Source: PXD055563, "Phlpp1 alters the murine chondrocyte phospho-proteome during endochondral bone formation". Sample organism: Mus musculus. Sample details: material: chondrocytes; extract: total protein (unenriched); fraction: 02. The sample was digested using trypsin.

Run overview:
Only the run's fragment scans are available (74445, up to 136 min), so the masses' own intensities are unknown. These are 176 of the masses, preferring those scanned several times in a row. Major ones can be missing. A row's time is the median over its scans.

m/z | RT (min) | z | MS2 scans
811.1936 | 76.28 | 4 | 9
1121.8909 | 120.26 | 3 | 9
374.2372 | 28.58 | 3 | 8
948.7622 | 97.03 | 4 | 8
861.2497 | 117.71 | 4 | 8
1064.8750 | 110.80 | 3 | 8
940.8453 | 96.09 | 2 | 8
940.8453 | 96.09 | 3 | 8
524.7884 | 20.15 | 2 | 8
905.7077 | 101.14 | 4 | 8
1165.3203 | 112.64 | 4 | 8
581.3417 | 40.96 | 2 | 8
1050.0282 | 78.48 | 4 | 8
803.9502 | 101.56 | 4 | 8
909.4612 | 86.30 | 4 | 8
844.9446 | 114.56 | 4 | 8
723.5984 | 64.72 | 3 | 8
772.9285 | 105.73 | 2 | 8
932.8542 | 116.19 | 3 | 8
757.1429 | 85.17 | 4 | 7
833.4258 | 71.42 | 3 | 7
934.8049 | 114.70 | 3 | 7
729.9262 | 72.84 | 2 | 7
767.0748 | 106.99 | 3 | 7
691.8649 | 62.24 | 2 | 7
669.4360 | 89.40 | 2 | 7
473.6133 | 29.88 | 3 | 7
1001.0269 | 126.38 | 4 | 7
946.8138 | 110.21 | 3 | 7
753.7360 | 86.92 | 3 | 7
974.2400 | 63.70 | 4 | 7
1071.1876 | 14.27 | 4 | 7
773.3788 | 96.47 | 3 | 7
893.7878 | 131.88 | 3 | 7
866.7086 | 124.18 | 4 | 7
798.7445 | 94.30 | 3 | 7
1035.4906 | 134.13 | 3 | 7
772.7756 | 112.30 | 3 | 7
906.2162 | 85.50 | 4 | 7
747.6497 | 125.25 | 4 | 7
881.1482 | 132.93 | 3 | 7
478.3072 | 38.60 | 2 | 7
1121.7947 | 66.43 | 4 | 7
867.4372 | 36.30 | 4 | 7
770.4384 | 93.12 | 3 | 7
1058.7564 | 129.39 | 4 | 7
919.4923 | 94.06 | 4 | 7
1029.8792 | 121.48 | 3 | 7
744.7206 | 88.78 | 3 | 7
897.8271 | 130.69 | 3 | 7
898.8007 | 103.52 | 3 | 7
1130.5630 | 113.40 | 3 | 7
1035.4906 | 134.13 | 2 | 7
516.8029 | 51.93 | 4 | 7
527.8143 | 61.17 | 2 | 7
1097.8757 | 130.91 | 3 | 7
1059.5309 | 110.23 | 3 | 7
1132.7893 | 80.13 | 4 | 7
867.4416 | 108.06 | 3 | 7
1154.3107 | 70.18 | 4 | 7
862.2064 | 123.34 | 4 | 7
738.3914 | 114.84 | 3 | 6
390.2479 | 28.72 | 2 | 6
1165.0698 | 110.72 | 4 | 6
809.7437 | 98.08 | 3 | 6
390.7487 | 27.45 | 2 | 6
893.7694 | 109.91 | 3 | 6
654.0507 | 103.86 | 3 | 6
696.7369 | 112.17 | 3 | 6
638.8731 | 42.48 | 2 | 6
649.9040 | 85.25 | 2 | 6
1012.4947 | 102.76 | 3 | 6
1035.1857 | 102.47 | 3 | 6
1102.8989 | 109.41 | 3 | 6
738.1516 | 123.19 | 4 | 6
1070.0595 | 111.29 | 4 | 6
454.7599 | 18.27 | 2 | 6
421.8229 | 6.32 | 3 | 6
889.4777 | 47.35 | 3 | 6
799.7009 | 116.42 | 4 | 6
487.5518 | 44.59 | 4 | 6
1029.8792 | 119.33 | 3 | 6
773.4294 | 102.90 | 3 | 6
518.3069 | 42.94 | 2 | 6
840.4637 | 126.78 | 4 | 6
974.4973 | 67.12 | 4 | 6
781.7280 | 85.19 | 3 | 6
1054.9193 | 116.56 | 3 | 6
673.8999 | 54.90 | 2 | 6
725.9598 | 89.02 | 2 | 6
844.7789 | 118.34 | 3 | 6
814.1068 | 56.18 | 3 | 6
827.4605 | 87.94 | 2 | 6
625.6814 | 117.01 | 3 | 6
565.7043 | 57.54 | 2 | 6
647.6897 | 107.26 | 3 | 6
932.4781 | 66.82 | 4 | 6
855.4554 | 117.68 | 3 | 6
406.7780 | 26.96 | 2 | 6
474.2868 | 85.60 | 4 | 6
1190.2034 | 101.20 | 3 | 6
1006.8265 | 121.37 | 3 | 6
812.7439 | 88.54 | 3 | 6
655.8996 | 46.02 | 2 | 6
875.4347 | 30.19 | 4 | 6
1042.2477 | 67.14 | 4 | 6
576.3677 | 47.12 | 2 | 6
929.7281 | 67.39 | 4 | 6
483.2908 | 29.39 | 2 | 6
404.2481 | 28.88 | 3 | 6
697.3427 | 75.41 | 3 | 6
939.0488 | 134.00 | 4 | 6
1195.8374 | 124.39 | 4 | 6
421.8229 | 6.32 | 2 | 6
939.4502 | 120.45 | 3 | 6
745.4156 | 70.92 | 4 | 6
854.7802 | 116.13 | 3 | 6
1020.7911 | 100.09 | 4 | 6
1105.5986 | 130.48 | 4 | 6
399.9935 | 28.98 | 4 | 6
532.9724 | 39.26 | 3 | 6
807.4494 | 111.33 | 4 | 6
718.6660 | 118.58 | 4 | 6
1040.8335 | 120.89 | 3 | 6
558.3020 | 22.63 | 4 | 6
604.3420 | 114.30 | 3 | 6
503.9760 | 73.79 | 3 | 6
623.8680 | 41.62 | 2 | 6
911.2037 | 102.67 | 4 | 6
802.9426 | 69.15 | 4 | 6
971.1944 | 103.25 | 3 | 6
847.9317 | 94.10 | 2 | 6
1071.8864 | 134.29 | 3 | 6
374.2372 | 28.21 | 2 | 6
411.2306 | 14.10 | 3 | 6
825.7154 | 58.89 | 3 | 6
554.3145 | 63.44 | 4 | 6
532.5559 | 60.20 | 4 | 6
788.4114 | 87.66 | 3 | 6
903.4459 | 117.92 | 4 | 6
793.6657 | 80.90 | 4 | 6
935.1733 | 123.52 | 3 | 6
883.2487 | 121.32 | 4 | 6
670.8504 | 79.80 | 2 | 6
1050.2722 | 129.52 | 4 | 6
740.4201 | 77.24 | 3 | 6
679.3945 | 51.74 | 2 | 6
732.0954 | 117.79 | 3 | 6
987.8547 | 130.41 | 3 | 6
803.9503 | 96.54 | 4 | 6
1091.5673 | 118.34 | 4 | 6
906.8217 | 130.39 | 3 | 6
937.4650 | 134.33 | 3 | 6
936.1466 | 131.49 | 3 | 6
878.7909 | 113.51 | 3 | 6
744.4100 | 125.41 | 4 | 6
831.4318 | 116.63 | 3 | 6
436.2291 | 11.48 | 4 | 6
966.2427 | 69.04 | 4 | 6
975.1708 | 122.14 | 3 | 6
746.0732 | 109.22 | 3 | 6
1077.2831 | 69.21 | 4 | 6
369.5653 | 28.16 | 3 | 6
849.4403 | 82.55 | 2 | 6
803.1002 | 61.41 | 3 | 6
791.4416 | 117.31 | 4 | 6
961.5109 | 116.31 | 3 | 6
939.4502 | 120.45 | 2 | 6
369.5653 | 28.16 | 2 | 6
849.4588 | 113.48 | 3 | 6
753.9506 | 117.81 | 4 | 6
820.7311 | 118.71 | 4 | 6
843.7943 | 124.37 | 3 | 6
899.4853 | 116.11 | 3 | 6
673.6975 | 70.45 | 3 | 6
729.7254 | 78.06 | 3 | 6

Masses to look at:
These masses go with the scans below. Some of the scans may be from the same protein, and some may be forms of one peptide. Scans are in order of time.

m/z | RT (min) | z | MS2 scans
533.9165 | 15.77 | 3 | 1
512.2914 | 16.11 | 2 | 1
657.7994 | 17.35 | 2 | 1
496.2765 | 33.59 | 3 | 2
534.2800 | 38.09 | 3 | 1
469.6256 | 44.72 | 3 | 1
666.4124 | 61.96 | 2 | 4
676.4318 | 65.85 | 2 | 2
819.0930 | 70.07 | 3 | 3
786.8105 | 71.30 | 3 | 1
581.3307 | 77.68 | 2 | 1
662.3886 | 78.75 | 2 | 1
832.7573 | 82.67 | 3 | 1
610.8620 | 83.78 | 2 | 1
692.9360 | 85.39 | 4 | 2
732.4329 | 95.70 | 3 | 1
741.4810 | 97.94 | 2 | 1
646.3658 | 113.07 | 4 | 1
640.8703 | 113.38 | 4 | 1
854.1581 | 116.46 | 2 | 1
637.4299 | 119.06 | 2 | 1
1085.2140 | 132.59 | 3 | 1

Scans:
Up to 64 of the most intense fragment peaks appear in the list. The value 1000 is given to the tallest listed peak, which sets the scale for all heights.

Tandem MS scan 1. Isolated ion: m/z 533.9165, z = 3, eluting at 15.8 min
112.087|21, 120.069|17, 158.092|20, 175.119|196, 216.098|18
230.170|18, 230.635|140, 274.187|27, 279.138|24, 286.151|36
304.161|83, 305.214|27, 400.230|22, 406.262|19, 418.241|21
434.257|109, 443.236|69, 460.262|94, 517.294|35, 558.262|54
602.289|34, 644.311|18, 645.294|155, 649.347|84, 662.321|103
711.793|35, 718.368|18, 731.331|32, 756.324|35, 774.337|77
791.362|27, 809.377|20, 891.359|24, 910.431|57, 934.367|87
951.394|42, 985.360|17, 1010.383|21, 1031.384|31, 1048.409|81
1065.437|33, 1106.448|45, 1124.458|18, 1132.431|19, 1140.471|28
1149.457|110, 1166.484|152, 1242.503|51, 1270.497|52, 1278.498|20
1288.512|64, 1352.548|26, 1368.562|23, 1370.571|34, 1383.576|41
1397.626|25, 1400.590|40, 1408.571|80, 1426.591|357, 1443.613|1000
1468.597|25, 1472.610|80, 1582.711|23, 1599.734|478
Fragment assignments: imm(R-NH3) (112.087), y1-NH3 (158.092), y1 (175.119), int(TN) (216.098), y3^2 (230.635), y2-H2O (286.151), y2 (304.161), tag ion (305.214), a1 (406.262), b1 (434.257), y3-NH3 (443.236), y3 (460.262), b2-H2O (517.294), y4-NH3 (558.262), y5-H2O (644.311), y5-NH3 (645.294), b3 (649.347), y5 (662.321), y6-NH3 (774.337), y6 (791.362), b4 (809.377), y7-NH3 (934.367), y7 (951.394), y8-NH3 (1048.409), y8 (1065.437), b7 (1140.471), y9-NH3 (1149.457), y9 (1166.484), precursor (1599.734)
Putative peptide: [TMTpro]-ETNC[Carbamidomethyl]ESDRER (0.99)

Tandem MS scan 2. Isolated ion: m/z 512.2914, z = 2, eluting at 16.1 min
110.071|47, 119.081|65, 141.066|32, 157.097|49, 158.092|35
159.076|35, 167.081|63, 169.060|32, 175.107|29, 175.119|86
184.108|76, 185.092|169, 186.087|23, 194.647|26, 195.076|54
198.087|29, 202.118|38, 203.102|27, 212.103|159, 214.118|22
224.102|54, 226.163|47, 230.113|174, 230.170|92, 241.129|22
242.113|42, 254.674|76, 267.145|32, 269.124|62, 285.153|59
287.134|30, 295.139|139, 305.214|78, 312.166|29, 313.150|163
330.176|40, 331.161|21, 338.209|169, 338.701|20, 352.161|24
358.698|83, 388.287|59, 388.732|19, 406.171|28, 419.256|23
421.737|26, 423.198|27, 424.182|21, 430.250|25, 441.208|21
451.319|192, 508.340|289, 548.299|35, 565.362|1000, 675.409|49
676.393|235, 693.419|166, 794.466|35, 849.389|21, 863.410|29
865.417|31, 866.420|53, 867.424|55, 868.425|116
Fragment assignments: int(GT-H2O) (141.066), int(QG-CO) (158.092), int(GT) (159.076), int(TT-CO) (175.107), int(TT-H2O) (185.092), int(QG) (186.087), a3 (202.118), int(TT) (203.102), b3-H2O (212.103), b3 (230.113), int(TQG-H2O) (269.124), int(TQG) (287.134), tag ion (305.214), b4-H2O (313.150), b4 (331.161), y4-NH3^2 (338.701), y5-H2O^2 (388.732), b5-H2O (441.208), y1 (451.319), y2 (508.340), y3 (565.362), y4-H2O (675.409), y4-NH3 (676.393), y4 (693.419), y5 (794.466)
Putative peptide: AGTTQGGK[TMTpro] (0.99)

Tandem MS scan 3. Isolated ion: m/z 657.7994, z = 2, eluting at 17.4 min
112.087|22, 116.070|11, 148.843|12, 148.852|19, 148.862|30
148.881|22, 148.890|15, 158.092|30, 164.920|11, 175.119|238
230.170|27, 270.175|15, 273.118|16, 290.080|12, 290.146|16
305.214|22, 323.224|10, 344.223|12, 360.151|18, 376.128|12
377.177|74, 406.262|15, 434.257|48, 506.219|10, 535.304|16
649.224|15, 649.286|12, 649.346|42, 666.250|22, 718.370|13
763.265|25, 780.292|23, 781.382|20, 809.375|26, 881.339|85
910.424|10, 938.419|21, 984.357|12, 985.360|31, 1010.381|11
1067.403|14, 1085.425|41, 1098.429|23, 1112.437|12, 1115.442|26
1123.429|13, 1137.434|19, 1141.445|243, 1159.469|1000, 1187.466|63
Relative to scan 1, this peptide measures about 285.14 Da lighter. Recurring here: scan 1's b1, b3, b4 and y1. Moved by the same mass: that scan's y5 to 377.177 (y3 here), y6 to 506.219 (y4 here), y7 to 666.250 (y5 here), y8 to 780.292 (y6 here), y9 to 881.339 (y7 here).
Fragment assignments: imm(R-NH3) (112.087), y1-NH3 (158.092), y1 (175.119), y2-NH3 (273.118), y2 (290.146), tag ion (305.214), y3-NH3 (360.151), int(TNC[Carbamidomethyl]) (376.128), y3 (377.177), a1 (406.262), b1 (434.257), y4 (506.219), b2 (535.304), y5-NH3 (649.224), precursor-NH3^2 (649.286), b3 (649.346), y5 (666.250), y6-NH3 (763.265), y6 (780.292), a4 (781.382), b4 (809.375), y7 (881.339), a5 (910.424), b5 (938.419)
Putative peptide: [TMTpro]-ETNC[Carbamidomethyl]ESDR (0.99)

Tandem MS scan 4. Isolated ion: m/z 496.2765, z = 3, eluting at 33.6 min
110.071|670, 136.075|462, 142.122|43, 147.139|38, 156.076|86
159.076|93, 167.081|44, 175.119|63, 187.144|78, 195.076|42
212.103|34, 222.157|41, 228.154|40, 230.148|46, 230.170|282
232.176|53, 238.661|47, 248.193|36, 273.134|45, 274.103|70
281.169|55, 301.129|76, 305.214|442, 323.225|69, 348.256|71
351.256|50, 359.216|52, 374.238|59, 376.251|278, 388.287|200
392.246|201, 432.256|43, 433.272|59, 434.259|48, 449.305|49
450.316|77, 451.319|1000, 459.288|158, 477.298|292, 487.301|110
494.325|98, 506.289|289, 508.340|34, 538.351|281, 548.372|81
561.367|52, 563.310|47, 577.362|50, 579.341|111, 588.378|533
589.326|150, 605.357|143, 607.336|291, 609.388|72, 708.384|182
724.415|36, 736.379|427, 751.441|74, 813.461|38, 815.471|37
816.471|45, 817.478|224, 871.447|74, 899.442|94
Fragment assignments: imm(H) (110.071), imm(Y) (136.075), int(YH-CO) (273.134), int(YH) (301.129), tag ion (305.214), b1 (392.246), y1 (451.319), b2 (506.289), a3 (579.341), y2 (588.378), b3-H2O (589.326), b3 (607.336), a4 (708.384), b4 (736.379), y3 (751.441), a5 (871.447), b5 (899.442)
Putative peptide: [TMTpro]-SNTEYHK[TMTpro] (0.99)

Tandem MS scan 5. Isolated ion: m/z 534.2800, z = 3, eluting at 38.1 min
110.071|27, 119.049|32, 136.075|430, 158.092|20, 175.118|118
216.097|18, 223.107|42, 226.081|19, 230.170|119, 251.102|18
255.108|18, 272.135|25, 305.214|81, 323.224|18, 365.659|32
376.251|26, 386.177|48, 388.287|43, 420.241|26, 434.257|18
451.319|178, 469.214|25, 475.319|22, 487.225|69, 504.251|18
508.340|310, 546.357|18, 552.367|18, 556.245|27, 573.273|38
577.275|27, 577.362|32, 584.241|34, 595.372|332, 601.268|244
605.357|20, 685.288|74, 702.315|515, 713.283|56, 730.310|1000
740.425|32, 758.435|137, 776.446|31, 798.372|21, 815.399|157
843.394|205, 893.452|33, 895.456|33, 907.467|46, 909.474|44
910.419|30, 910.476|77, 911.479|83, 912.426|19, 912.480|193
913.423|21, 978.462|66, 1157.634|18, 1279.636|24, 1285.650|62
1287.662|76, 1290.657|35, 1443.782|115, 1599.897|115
Fragment assignments: imm(Y) (136.075), int(NT) (216.097), int(YS-CO) (223.107), int(YS) (251.102), b2-NH3 (255.108), b2 (272.135), tag ion (305.214), b6^2 (365.659), b3 (386.177), y1 (451.319), b4-H2O (469.214), b4 (487.225), y2 (508.340), a5 (573.273), y3-H2O (577.362), b5-NH3 (584.241), y3 (595.372), b5 (601.268), a6 (702.315), b6-NH3 (713.283), b6 (730.310), y4-H2O (740.425), y4 (758.435), a7 (815.399), b7 (843.394)
Putative peptide: RDNTNEIYSGK[TMTpro] (0.99)

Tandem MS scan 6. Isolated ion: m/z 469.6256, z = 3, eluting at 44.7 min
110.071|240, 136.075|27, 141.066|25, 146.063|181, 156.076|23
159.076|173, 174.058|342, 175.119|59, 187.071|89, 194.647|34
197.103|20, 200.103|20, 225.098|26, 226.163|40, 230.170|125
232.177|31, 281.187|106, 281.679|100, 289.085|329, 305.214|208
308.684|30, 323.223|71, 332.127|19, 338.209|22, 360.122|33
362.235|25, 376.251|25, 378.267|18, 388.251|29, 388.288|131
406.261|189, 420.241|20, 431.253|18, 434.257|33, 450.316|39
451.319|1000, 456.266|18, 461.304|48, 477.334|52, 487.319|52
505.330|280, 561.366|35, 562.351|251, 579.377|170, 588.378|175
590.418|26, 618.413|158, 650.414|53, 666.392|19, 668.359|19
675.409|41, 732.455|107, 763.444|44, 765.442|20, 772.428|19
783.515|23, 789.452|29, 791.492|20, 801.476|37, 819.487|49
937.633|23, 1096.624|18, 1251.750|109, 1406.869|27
Fragment assignments: imm(H) (110.071), int(SH-CO) (197.103), int(SH) (225.098), y1^2 (226.163), tag ion (305.214), y3^2 (338.209), a1 (378.267), b1 (406.261), y1 (451.319), a2 (477.334), b2-H2O (487.319), b2 (505.330), y2 (588.378), a3 (590.418), b3 (618.413), y3 (675.409), b4 (732.455), y4-NH3 (772.428), y4 (789.452), a5 (791.492), b5-H2O (801.476), b5 (819.487)
Putative peptide: [TMTpro]-TVLNSHK[TMTpro] (0.99)

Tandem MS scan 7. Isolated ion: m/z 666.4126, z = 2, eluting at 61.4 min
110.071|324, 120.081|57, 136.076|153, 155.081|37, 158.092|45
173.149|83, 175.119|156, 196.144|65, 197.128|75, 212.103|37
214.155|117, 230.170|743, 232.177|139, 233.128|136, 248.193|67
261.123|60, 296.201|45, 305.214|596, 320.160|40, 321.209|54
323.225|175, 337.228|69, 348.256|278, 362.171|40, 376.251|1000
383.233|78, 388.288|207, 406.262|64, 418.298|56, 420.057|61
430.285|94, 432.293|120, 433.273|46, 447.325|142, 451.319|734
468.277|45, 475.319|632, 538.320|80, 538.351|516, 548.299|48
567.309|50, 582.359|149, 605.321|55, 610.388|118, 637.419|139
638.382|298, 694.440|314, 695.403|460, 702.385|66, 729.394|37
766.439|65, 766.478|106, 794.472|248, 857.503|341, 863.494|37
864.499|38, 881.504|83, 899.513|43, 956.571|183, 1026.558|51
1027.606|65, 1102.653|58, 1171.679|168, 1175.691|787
Fragment assignments: imm(Y) (136.076), tag ion (305.214), int(VYG) (320.160), a1 (348.256), b1 (376.251), a2 (447.325), y1 (451.319), b2 (475.319), y2 (538.351), a3 (610.388), y3 (637.419), b3 (638.382), y4 (694.440), b4 (695.403), a5 (766.478), b5 (794.472), y5 (857.503), b6-H2O (863.494), b6-H2O iso1 (864.499), b6 (881.504), y6 (956.571)
Putative peptide: [TMTpro]-AVYGVSK[TMTpro] (0.99)

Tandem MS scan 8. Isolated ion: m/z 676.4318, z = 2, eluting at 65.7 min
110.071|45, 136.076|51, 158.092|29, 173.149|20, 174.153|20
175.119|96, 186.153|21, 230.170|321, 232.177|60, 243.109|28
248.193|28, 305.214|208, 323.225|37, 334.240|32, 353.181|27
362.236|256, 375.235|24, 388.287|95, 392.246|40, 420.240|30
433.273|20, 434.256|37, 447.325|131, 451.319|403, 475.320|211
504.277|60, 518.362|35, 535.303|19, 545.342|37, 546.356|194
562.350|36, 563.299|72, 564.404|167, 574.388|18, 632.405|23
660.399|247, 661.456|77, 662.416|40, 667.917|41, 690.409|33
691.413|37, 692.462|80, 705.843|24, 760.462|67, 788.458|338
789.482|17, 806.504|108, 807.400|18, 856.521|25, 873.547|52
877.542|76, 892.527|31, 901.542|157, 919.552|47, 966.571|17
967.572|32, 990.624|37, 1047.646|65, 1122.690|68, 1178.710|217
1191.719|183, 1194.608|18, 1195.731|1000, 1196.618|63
Fragment assignments: int(NQ) (243.109), tag ion (305.214), a1 (334.240), b1 (362.236), a2 (447.325), y1 (451.319), b2 (475.320), a3 (518.362), b3 (546.356), y2 (564.404), a4 (632.405), b4 (660.399), precursor-NH3^2 (667.917), y3 (692.462), a5 (760.462), b5 (788.458), y4-NH3 (789.482), y4 (806.504), a6 (873.547), y5 (877.542), b6 (901.542), y6 (990.624)
Putative peptide: [TMTpro]-GLANQLK[TMTpro] (0.99)

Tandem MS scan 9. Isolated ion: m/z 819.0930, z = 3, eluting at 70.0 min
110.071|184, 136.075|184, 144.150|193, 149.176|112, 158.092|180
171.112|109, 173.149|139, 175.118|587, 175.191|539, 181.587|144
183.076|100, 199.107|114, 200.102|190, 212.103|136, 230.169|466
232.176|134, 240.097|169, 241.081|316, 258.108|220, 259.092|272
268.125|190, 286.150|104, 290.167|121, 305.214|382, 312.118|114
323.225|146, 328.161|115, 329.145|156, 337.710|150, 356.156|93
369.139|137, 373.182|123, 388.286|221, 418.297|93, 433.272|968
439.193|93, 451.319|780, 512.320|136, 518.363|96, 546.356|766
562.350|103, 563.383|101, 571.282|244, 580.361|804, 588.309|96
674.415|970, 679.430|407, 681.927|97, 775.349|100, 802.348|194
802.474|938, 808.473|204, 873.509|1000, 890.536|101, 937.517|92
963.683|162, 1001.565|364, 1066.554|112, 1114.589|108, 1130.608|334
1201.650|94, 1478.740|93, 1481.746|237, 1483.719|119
Fragment assignments: int(QA) (200.102), int(QE-H2O) (240.097), int(EE-H2O) (241.081), int(QE) (258.108), int(EE) (259.092), tag ion (305.214), int(QQA) (328.161), int(AQE) (329.145), b1 (433.272), y1 (451.319), a2 (518.363), b2 (546.356), y2-H2O (562.350), y2 (580.361), b3 (674.415), y3 (679.430), b4 (802.474), y4 (808.473), b5 (873.509), y5 (937.517), b6 (1001.565), y6 (1066.554), b7 (1130.608), b8 (1201.650)
Putative peptide: [TMTpro]-QLQQAQEAGMEEEVEK[TMTpro] (0.99)

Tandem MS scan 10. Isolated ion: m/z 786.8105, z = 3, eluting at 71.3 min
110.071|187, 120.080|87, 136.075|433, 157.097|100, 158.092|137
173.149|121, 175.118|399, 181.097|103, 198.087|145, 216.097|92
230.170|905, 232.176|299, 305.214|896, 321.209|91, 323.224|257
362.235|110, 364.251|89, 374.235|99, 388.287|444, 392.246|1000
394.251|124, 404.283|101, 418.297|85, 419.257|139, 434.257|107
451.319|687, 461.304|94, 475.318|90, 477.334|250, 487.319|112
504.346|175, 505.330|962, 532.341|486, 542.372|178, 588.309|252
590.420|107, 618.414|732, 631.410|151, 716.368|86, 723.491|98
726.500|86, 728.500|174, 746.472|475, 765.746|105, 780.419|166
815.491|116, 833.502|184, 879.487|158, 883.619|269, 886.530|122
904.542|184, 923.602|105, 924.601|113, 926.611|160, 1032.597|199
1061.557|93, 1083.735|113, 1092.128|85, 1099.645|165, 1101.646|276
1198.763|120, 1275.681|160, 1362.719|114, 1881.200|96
Fragment assignments: int(QS-H2O) (198.087), int(QS) (216.097), tag ion (305.214), a1 (364.251), b1 (392.246), y1 (451.319), a2 (477.334), b2-H2O (487.319), b2 (505.330), y4^2 (542.372), a3 (590.420), b3 (618.414), b4 (746.472), b5-H2O (815.491), b5 (833.502), y2 (883.619), b6-H2O (886.530), b6 (904.542), b7 (1032.597), y4 (1083.735), y5 (1198.763), b9 (1275.681), b10 (1362.719)
Putative peptide: [TMTpro]-SIIQSAQQDSIK[TMTpro]K[TMTpro] (0.99)

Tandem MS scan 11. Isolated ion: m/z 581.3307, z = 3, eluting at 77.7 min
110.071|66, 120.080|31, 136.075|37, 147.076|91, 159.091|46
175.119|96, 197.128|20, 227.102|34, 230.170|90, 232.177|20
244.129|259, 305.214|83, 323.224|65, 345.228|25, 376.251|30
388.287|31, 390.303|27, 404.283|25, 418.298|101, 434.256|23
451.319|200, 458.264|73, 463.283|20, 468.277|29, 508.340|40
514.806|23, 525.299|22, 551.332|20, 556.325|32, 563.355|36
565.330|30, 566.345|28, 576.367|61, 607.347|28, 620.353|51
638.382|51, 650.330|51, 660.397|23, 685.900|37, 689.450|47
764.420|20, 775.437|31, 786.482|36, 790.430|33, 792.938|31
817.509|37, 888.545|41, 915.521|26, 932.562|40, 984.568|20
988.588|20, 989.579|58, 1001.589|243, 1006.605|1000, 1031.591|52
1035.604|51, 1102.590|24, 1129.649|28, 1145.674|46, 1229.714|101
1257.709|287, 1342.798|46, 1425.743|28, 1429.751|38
Fragment assignments: y1 (147.076), y2-NH3 (227.102), y2 (244.129), tag ion (305.214), a1 (390.303), b1 (418.298), b5^2 (458.264), b6^2 (514.806), b7-H2O^2 (556.325), b7^2 (565.330), b8-H2O^2 (620.353), b9^2 (685.900), b5 (915.521), b7 (1129.649), a8 (1229.714), b8 (1257.709)
Putative peptide: [TMTpro]-LRPEDITQIQPQ (0.99)

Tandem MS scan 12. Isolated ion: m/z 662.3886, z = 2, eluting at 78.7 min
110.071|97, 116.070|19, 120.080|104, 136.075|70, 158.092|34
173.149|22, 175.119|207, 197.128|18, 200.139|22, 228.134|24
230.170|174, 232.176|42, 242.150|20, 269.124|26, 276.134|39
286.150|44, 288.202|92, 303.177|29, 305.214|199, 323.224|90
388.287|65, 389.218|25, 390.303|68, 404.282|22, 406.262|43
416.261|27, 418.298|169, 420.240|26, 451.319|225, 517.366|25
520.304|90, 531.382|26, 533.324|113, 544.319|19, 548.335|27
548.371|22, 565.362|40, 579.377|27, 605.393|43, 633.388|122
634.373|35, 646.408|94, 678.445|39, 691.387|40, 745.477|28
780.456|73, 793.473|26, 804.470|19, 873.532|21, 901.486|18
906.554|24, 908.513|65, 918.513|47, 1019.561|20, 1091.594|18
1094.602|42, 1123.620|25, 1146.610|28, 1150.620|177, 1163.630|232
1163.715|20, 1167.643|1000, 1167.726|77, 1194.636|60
Fragment assignments: imm(F) (120.080), y1-NH3 (158.092), y1 (175.119), y2-NH3 (286.150), y2 (303.177), tag ion (305.214), int(IFQ) (389.218), b1 (406.262), y3 (416.261), b2 (520.304), y4 (544.319), a3 (605.393), b3 (633.388), y5 (691.387), b4 (780.456), y6 (804.470), y7-NH3 (901.486), b5 (908.513), y7 (918.513)
Putative peptide: [TMTpro]-TNIFQIQR (0.99)

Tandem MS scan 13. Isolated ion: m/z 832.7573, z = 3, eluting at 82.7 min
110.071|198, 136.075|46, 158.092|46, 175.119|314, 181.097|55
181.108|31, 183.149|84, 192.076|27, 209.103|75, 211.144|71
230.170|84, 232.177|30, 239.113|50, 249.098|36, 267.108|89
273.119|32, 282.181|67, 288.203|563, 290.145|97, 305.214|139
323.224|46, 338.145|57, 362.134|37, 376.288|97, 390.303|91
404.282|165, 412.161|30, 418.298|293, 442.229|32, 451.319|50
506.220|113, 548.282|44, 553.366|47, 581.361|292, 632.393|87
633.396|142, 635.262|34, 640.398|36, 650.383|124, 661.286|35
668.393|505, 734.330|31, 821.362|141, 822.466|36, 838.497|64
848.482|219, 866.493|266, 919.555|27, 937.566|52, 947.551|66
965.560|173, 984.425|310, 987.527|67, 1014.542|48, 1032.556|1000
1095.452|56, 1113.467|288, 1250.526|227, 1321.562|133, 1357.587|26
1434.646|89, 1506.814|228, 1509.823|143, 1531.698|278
Fragment assignments: imm(H) (110.071), imm(Y) (136.075), y1-NH3 (158.092), y1 (175.119), int(AH-CO) (181.108), int(PL-CO) (183.149), int(AH) (209.103), int(PL) (211.144), int(HE-CO) (239.113), int(HE-H2O) (249.098), int(HE) (267.108), y2-NH3 (273.119), int(PLA) (282.181), y2 (290.145), tag ion (305.214), int(AHE) (338.145), a1 (390.303), b1 (418.298), y4 (506.220), int(PLAHE) (548.282), a2 (553.366), b2 (581.361), y5 (635.262), a3 (640.398), b3-H2O (650.383), y11^2 (661.286), b3 (668.393), y6 (734.330), y7 (821.362), a5 (838.497), b5-H2O (848.482), b5 (866.493), a6 (937.566), b6-H2O (947.551), b6 (965.560), y8 (984.425), y9-H2O (1095.452), y9 (1113.467), y10 (1250.526), y11 (1321.562), y12 (1434.646), y13 (1531.698)
Putative peptide: [TMTpro]-LYSPTVPLAHEYSVESEDR (0.99)

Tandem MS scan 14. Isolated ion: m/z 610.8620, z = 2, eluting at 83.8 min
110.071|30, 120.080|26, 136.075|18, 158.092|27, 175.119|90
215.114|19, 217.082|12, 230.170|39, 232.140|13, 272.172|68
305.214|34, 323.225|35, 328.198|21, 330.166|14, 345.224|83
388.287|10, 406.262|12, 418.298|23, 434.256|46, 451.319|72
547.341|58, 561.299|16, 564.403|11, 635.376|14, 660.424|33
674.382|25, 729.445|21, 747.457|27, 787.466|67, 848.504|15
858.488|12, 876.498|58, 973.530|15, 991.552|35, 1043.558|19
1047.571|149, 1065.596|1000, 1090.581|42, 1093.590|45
Fragment assignments: y1-NH3 (158.092), y1 (175.119), y2-NH3 (215.114), y2 (232.140), tag ion (305.214), y3-NH3 (328.198), int(LSE) (330.166), y3 (345.224), a1 (406.262), b1 (434.256), b2 (547.341), y5 (561.299), b3 (660.424), y6 (674.382), b4-H2O (729.445), b4 (747.457), y7 (787.466), a5 (848.504), b5-H2O (858.488), b5 (876.498)
Putative peptide: [TMTpro]-EILSELGR (0.99)

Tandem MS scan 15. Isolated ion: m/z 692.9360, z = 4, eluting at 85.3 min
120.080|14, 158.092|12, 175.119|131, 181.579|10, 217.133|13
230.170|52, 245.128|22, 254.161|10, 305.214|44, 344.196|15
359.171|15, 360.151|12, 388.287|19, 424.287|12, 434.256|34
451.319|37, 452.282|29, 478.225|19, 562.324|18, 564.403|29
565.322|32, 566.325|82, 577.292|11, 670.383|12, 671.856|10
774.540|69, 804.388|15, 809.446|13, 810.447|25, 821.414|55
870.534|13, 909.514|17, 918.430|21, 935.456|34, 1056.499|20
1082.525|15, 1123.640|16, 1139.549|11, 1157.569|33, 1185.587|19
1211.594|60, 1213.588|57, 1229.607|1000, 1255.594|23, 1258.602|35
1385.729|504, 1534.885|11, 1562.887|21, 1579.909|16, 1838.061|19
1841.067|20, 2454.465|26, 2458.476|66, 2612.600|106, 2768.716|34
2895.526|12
Fragment assignments: tag ion (305.214), b1 (434.256), y1 (451.319), b7^2 (562.324), y2 (564.403), b3-NH3 (670.383), y4 (774.540), b7 (1123.640), a11 (1534.885), b11 (1562.887), precursor (2768.716)
Putative peptide: [TMTpro]-EPRPPLEPQTIK[TMTpro]PILK[TMTpro] (0.90)
Looks chimeric with: [TMTpro]-FNPFVTSDR (2+), giving y1 (175.119), y4 (478.225), b2 (566.325), y5 (577.292), b4 (810.447), y7 (821.414), b5 (909.514), y8 (935.456)

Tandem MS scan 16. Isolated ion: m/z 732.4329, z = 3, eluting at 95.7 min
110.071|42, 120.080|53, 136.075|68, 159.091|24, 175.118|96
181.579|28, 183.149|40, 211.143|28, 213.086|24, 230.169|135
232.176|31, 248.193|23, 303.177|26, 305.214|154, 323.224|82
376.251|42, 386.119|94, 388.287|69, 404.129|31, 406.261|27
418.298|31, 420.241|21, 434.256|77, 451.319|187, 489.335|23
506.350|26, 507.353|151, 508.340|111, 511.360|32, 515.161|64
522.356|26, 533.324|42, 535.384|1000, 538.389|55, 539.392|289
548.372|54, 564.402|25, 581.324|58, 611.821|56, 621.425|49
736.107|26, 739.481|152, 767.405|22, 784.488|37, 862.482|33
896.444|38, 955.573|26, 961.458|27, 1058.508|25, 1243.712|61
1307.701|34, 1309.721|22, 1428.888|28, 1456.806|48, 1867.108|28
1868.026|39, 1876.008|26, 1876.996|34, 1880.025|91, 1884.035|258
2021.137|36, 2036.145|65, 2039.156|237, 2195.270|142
Fragment assignments: imm(F) (120.080), imm(W) (159.091), y1 (175.118), y2 (303.177), tag ion (305.214), a1 (406.261), b1 (434.256), b2 (581.324), y6 (739.481), b3 (767.405), b4 (896.444), y9 (1428.888), b6 (1456.806), precursor (2195.270)
Putative peptide: [TMTpro]-EFWEQK[TMTpro]PLLIQR (0.90)

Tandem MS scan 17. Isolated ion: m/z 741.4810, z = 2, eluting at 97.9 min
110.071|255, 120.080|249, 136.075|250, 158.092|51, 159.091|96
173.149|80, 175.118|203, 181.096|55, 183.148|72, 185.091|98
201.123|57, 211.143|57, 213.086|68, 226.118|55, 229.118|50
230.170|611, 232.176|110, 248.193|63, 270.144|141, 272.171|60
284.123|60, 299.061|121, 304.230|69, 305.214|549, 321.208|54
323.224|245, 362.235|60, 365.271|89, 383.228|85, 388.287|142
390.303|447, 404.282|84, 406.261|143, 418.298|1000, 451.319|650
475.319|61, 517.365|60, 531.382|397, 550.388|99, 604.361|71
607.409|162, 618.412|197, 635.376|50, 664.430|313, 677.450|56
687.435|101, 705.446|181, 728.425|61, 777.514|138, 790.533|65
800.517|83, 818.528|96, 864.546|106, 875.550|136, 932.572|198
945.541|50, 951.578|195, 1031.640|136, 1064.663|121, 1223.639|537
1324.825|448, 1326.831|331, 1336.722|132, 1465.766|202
Fragment assignments: int(LS) (201.123), tag ion (305.214), a1 (390.303), b1 (418.298), y1 (451.319), b2 (531.382), y2 (550.388), y3 (607.409), b3 (618.412), y4 (664.430), a4 (677.450), b4-H2O (687.435), b4 (705.446), y5 (777.514), a5 (790.533), b5-H2O (800.517), b5 (818.528), y6 (864.546), b6 (875.550), b7 (932.572), y7 (951.578), b8 (1031.640), y8 (1064.663)
Putative peptide: [TMTpro]-LLSSLGGVK[TMTpro] (0.99)

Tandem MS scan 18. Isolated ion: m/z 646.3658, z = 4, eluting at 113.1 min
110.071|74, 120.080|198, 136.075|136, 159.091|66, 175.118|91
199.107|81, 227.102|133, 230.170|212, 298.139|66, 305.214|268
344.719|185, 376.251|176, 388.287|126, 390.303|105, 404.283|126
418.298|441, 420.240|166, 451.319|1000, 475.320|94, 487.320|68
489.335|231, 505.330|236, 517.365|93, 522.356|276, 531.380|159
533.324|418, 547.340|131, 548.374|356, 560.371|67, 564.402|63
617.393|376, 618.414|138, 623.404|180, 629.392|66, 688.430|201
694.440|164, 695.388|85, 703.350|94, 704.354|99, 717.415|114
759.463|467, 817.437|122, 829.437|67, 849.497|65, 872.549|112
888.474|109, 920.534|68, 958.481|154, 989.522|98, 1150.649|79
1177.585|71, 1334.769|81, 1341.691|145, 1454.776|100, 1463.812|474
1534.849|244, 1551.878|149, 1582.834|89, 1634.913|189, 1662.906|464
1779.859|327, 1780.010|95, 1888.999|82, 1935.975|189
Fragment assignments: int(PE-CO) (199.107), int(PE) (227.102), int(PEA) (298.139), tag ion (305.214), b1 (376.251), y1 (451.319), b2 (489.335), y2-NH3 (505.330), y2 (522.356), b3 (617.393), y3 (623.404), b4 (688.430), y4 (694.440), b5 (759.463), b6 (872.549), y6 (920.534), y10 (1341.691), y11 (1454.776), b11 (1463.812), b12 (1534.849), y12 (1582.834), a13 (1634.913), b13 (1662.906), b15 (1888.999)
Putative peptide: [TMTpro]-ALQAAIQQLAEAQPEATAK[TMTpro] and a sodium ion in place of a proton (+21.982 Da), position not fixed by the fragments (0.90)

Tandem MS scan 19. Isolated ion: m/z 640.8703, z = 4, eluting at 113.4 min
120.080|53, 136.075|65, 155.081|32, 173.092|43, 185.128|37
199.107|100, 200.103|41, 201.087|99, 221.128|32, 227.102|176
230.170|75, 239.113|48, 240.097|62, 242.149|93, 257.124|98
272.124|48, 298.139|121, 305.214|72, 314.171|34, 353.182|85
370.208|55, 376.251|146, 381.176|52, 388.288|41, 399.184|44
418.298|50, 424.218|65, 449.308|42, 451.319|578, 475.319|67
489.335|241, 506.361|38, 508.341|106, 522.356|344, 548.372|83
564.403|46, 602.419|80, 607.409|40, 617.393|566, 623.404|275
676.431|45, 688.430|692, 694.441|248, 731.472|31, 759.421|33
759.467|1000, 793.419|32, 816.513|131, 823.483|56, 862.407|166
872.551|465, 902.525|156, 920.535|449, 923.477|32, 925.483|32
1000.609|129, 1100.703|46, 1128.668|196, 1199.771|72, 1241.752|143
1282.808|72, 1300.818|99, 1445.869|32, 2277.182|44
Relative to scan 18, this peptide measures about 21.98 Da lighter. Recurring here: that scan's b4, b5, b6, y1, y2, y3, y4 and y6.
Fragment assignments: int(AT-H2O) (155.081), int(AT) (173.092), int(AI) (185.128), int(PE-CO) (199.107), int(QA) (200.103), int(AE) (201.087), int(PE) (227.102), int(LQ) (242.149), int(QQ) (257.124), int(AEA) (272.124), int(PEA) (298.139), tag ion (305.214), int(LAE) (314.171), int(IQQ) (370.208), b1 (376.251), int(PEAT) (399.184), y1 (451.319), b2 (489.335), y2 (522.356), b3 (617.393), y3 (623.404), y4-H2O (676.431), b4 (688.430), y4 (694.441), a5 (731.472), b5 (759.467), y5 (823.483), b6 (872.551), y6-H2O (902.525), y6 (920.535), b7 (1000.609), b8 (1128.668), b9 (1241.752)
Putative peptide: [TMTpro]-ALQAAIQQLAEAQPEATAK[TMTpro] (0.99)

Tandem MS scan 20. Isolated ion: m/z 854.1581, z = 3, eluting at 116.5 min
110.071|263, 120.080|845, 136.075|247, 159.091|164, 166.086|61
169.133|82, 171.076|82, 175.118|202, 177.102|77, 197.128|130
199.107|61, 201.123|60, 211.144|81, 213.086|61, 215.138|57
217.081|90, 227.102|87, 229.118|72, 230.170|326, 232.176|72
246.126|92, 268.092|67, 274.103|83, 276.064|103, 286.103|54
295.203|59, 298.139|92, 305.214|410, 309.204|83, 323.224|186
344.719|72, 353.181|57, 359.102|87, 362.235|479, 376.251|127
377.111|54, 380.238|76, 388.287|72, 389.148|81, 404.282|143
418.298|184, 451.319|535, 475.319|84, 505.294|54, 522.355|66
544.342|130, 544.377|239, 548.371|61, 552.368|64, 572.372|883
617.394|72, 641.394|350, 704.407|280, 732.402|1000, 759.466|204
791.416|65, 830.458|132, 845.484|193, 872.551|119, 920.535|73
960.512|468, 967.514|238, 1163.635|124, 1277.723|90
Same neutral mass as scan 19, at another charge, but 3 min later. The peaks in common include scan 19's b1, b3, b5, b6, y1, y2 and y6.
Fragment assignments: tag ion (305.214), b1 (376.251), y1 (451.319), y2 (522.355), b3 (617.394), b5 (759.466), b6 (872.551), y6 (920.535)
Putative peptide: [TMTpro]-ALQAAIQQLAEAQPEATAK[TMTpro] (0.90)

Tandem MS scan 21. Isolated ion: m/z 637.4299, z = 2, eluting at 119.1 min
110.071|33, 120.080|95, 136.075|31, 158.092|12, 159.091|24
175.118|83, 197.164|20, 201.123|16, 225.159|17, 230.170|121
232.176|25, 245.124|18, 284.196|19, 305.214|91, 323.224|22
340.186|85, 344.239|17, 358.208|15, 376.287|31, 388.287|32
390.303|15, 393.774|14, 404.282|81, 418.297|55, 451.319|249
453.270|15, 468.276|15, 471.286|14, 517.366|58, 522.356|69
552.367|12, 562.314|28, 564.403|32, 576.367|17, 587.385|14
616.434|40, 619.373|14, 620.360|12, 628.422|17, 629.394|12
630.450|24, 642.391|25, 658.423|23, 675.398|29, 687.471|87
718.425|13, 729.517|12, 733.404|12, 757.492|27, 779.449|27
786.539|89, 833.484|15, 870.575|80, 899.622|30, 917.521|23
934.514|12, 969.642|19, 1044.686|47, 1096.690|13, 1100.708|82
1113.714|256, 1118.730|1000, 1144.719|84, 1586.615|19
Fragment assignments: y1-NH3 (158.092), y1 (175.118), y2-NH3 (245.124), tag ion (305.214), y3-NH3 (358.208), a1 (376.287), b1 (404.282), y4-NH3 (471.286), b2 (517.366), y5 (587.385), b3 (616.434), precursor-H2O^2 (628.422), y6 (658.423), b4 (687.471), y7 (757.492), b5 (786.539), y8 (870.575), b6 (899.622)
Putative peptide: [TMTpro]-VLVAVLLSR (0.99)

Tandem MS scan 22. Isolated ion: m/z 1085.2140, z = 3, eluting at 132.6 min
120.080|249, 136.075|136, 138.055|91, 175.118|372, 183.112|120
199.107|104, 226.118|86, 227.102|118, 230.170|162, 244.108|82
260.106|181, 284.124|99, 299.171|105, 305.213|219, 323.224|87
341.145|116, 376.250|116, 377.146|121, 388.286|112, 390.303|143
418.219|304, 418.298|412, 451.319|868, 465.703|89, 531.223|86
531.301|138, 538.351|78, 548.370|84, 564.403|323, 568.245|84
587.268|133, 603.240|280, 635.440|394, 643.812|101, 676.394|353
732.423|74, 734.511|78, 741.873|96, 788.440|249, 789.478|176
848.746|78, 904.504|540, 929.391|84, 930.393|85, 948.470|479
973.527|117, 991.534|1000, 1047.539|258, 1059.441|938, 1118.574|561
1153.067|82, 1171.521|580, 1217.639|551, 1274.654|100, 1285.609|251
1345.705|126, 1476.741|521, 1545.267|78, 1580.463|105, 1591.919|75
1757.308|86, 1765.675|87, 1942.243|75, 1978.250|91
Fragment assignments: imm(F) (120.080), y1 (175.118), int(PE-CO) (199.107), int(PE) (227.102), int(GW) (244.108), int(MQ) (260.106), int(PEG) (284.124), int(QVA) (299.171), tag ion (305.213), int(PEGG) (341.145), int(GGFD) (377.146), a1 (390.303), y3 (418.219), b1 (418.298), y4 (531.301), int(PEGGFD) (603.240), b4 (676.394), y7 (788.440), b5 (789.478), b6 (904.504), y8 (948.470), b7-H2O (973.527), b7 (991.534), y9 (1047.539), y10 (1118.574), b9 (1217.639), b10 (1274.654), y12 (1345.705), y13 (1476.741)
Putative peptide: [TMTpro]-ISGNLDSPEGGFDAIMQVAVC[Carbamidomethyl]GSLIGWR (0.99)

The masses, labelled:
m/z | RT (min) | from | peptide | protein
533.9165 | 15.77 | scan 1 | [TMTpro]-ETNC[Carbamidomethyl]ESDRER | Huwe1
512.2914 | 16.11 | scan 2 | AGTTQGGK[TMTpro] | Huwe1
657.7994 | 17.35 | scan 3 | [TMTpro]-ETNC[Carbamidomethyl]ESDR | Huwe1
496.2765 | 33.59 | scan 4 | [TMTpro]-SNTEYHK[TMTpro] | Huwe1
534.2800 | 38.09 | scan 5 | RDNTNEIYSGK[TMTpro] | Itgb1
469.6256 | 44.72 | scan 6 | [TMTpro]-TVLNSHK[TMTpro] | Gcn1
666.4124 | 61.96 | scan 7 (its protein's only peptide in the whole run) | [TMTpro]-AVYGVSK[TMTpro] | Tmem168 (rests on one peptide)
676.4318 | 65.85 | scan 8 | [TMTpro]-GLANQLK[TMTpro] | Gcn1
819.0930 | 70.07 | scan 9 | [TMTpro]-QLQQAQEAGMEEEVEK[TMTpro] | Fen1
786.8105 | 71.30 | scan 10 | [TMTpro]-SIIQSAQQDSIK[TMTpro]K[TMTpro] | Gcn1
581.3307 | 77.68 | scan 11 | [TMTpro]-LRPEDITQIQPQ | Itgb1
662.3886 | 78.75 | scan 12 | [TMTpro]-TNIFQIQR | Huwe1
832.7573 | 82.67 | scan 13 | [TMTpro]-LYSPTVPLAHEYSVESEDR | Riox2
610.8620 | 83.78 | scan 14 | [TMTpro]-EILSELGR | Gcn1
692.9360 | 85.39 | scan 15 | [TMTpro]-EPRPPLEPQTIK[TMTpro]PILK[TMTpro] | Gcn1
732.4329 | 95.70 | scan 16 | [TMTpro]-EFWEQK[TMTpro]PLLIQR | Riox2
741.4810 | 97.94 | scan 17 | [TMTpro]-LLSSLGGVK[TMTpro] | Gcn1
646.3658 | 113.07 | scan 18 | [TMTpro]-ALQAAIQQLAEAQPEATAK[TMTpro] plus a sodium ion in place of a proton (+21.982 Da), site not determined | Gcn1
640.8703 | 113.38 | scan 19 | [TMTpro]-ALQAAIQQLAEAQPEATAK[TMTpro] | Gcn1
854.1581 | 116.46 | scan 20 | [TMTpro]-ALQAAIQQLAEAQPEATAK[TMTpro] | Gcn1
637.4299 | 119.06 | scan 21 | [TMTpro]-VLVAVLLSR | Gcn1
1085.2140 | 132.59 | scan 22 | [TMTpro]-ISGNLDSPEGGFDAIMQVAVC[Carbamidomethyl]GSLIGWR | Itgb1

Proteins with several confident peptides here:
- Scans 1, 2, 3, 4 and 12: 5 peptides of E3 ubiquitin-protein ligase HUWE1 (Huwe1, Q7TMY8). These scans cover residues 981-988, 3298-3305, 3358-3367 and 4267-4273 of its 4377 residues.
- Scans 5, 11 and 22: 3 peptides of Integrin beta-1 (Itgb1, P09055). These scans cover residues 106-117, 241-268 and 541-551 of its 798 residues.
- Scans 6, 8, 10, 14, 15, 17, 18, 19, 20 and 21: 8 peptides of Stalled ribosome sensor GCN1 (Gcn1, E9PVA8). These scans cover residues 28-35, 69-87, 302-308, 568-576, 591-599, 610-616, 777-789 and 2580-2595 of its 2671 residues.
- Scans 13 and 16: 2 peptides of Ribosomal oxygenase 2 (Riox2, Q8CD15). These scans cover residues 57-68 and 198-216 of its 465 residues.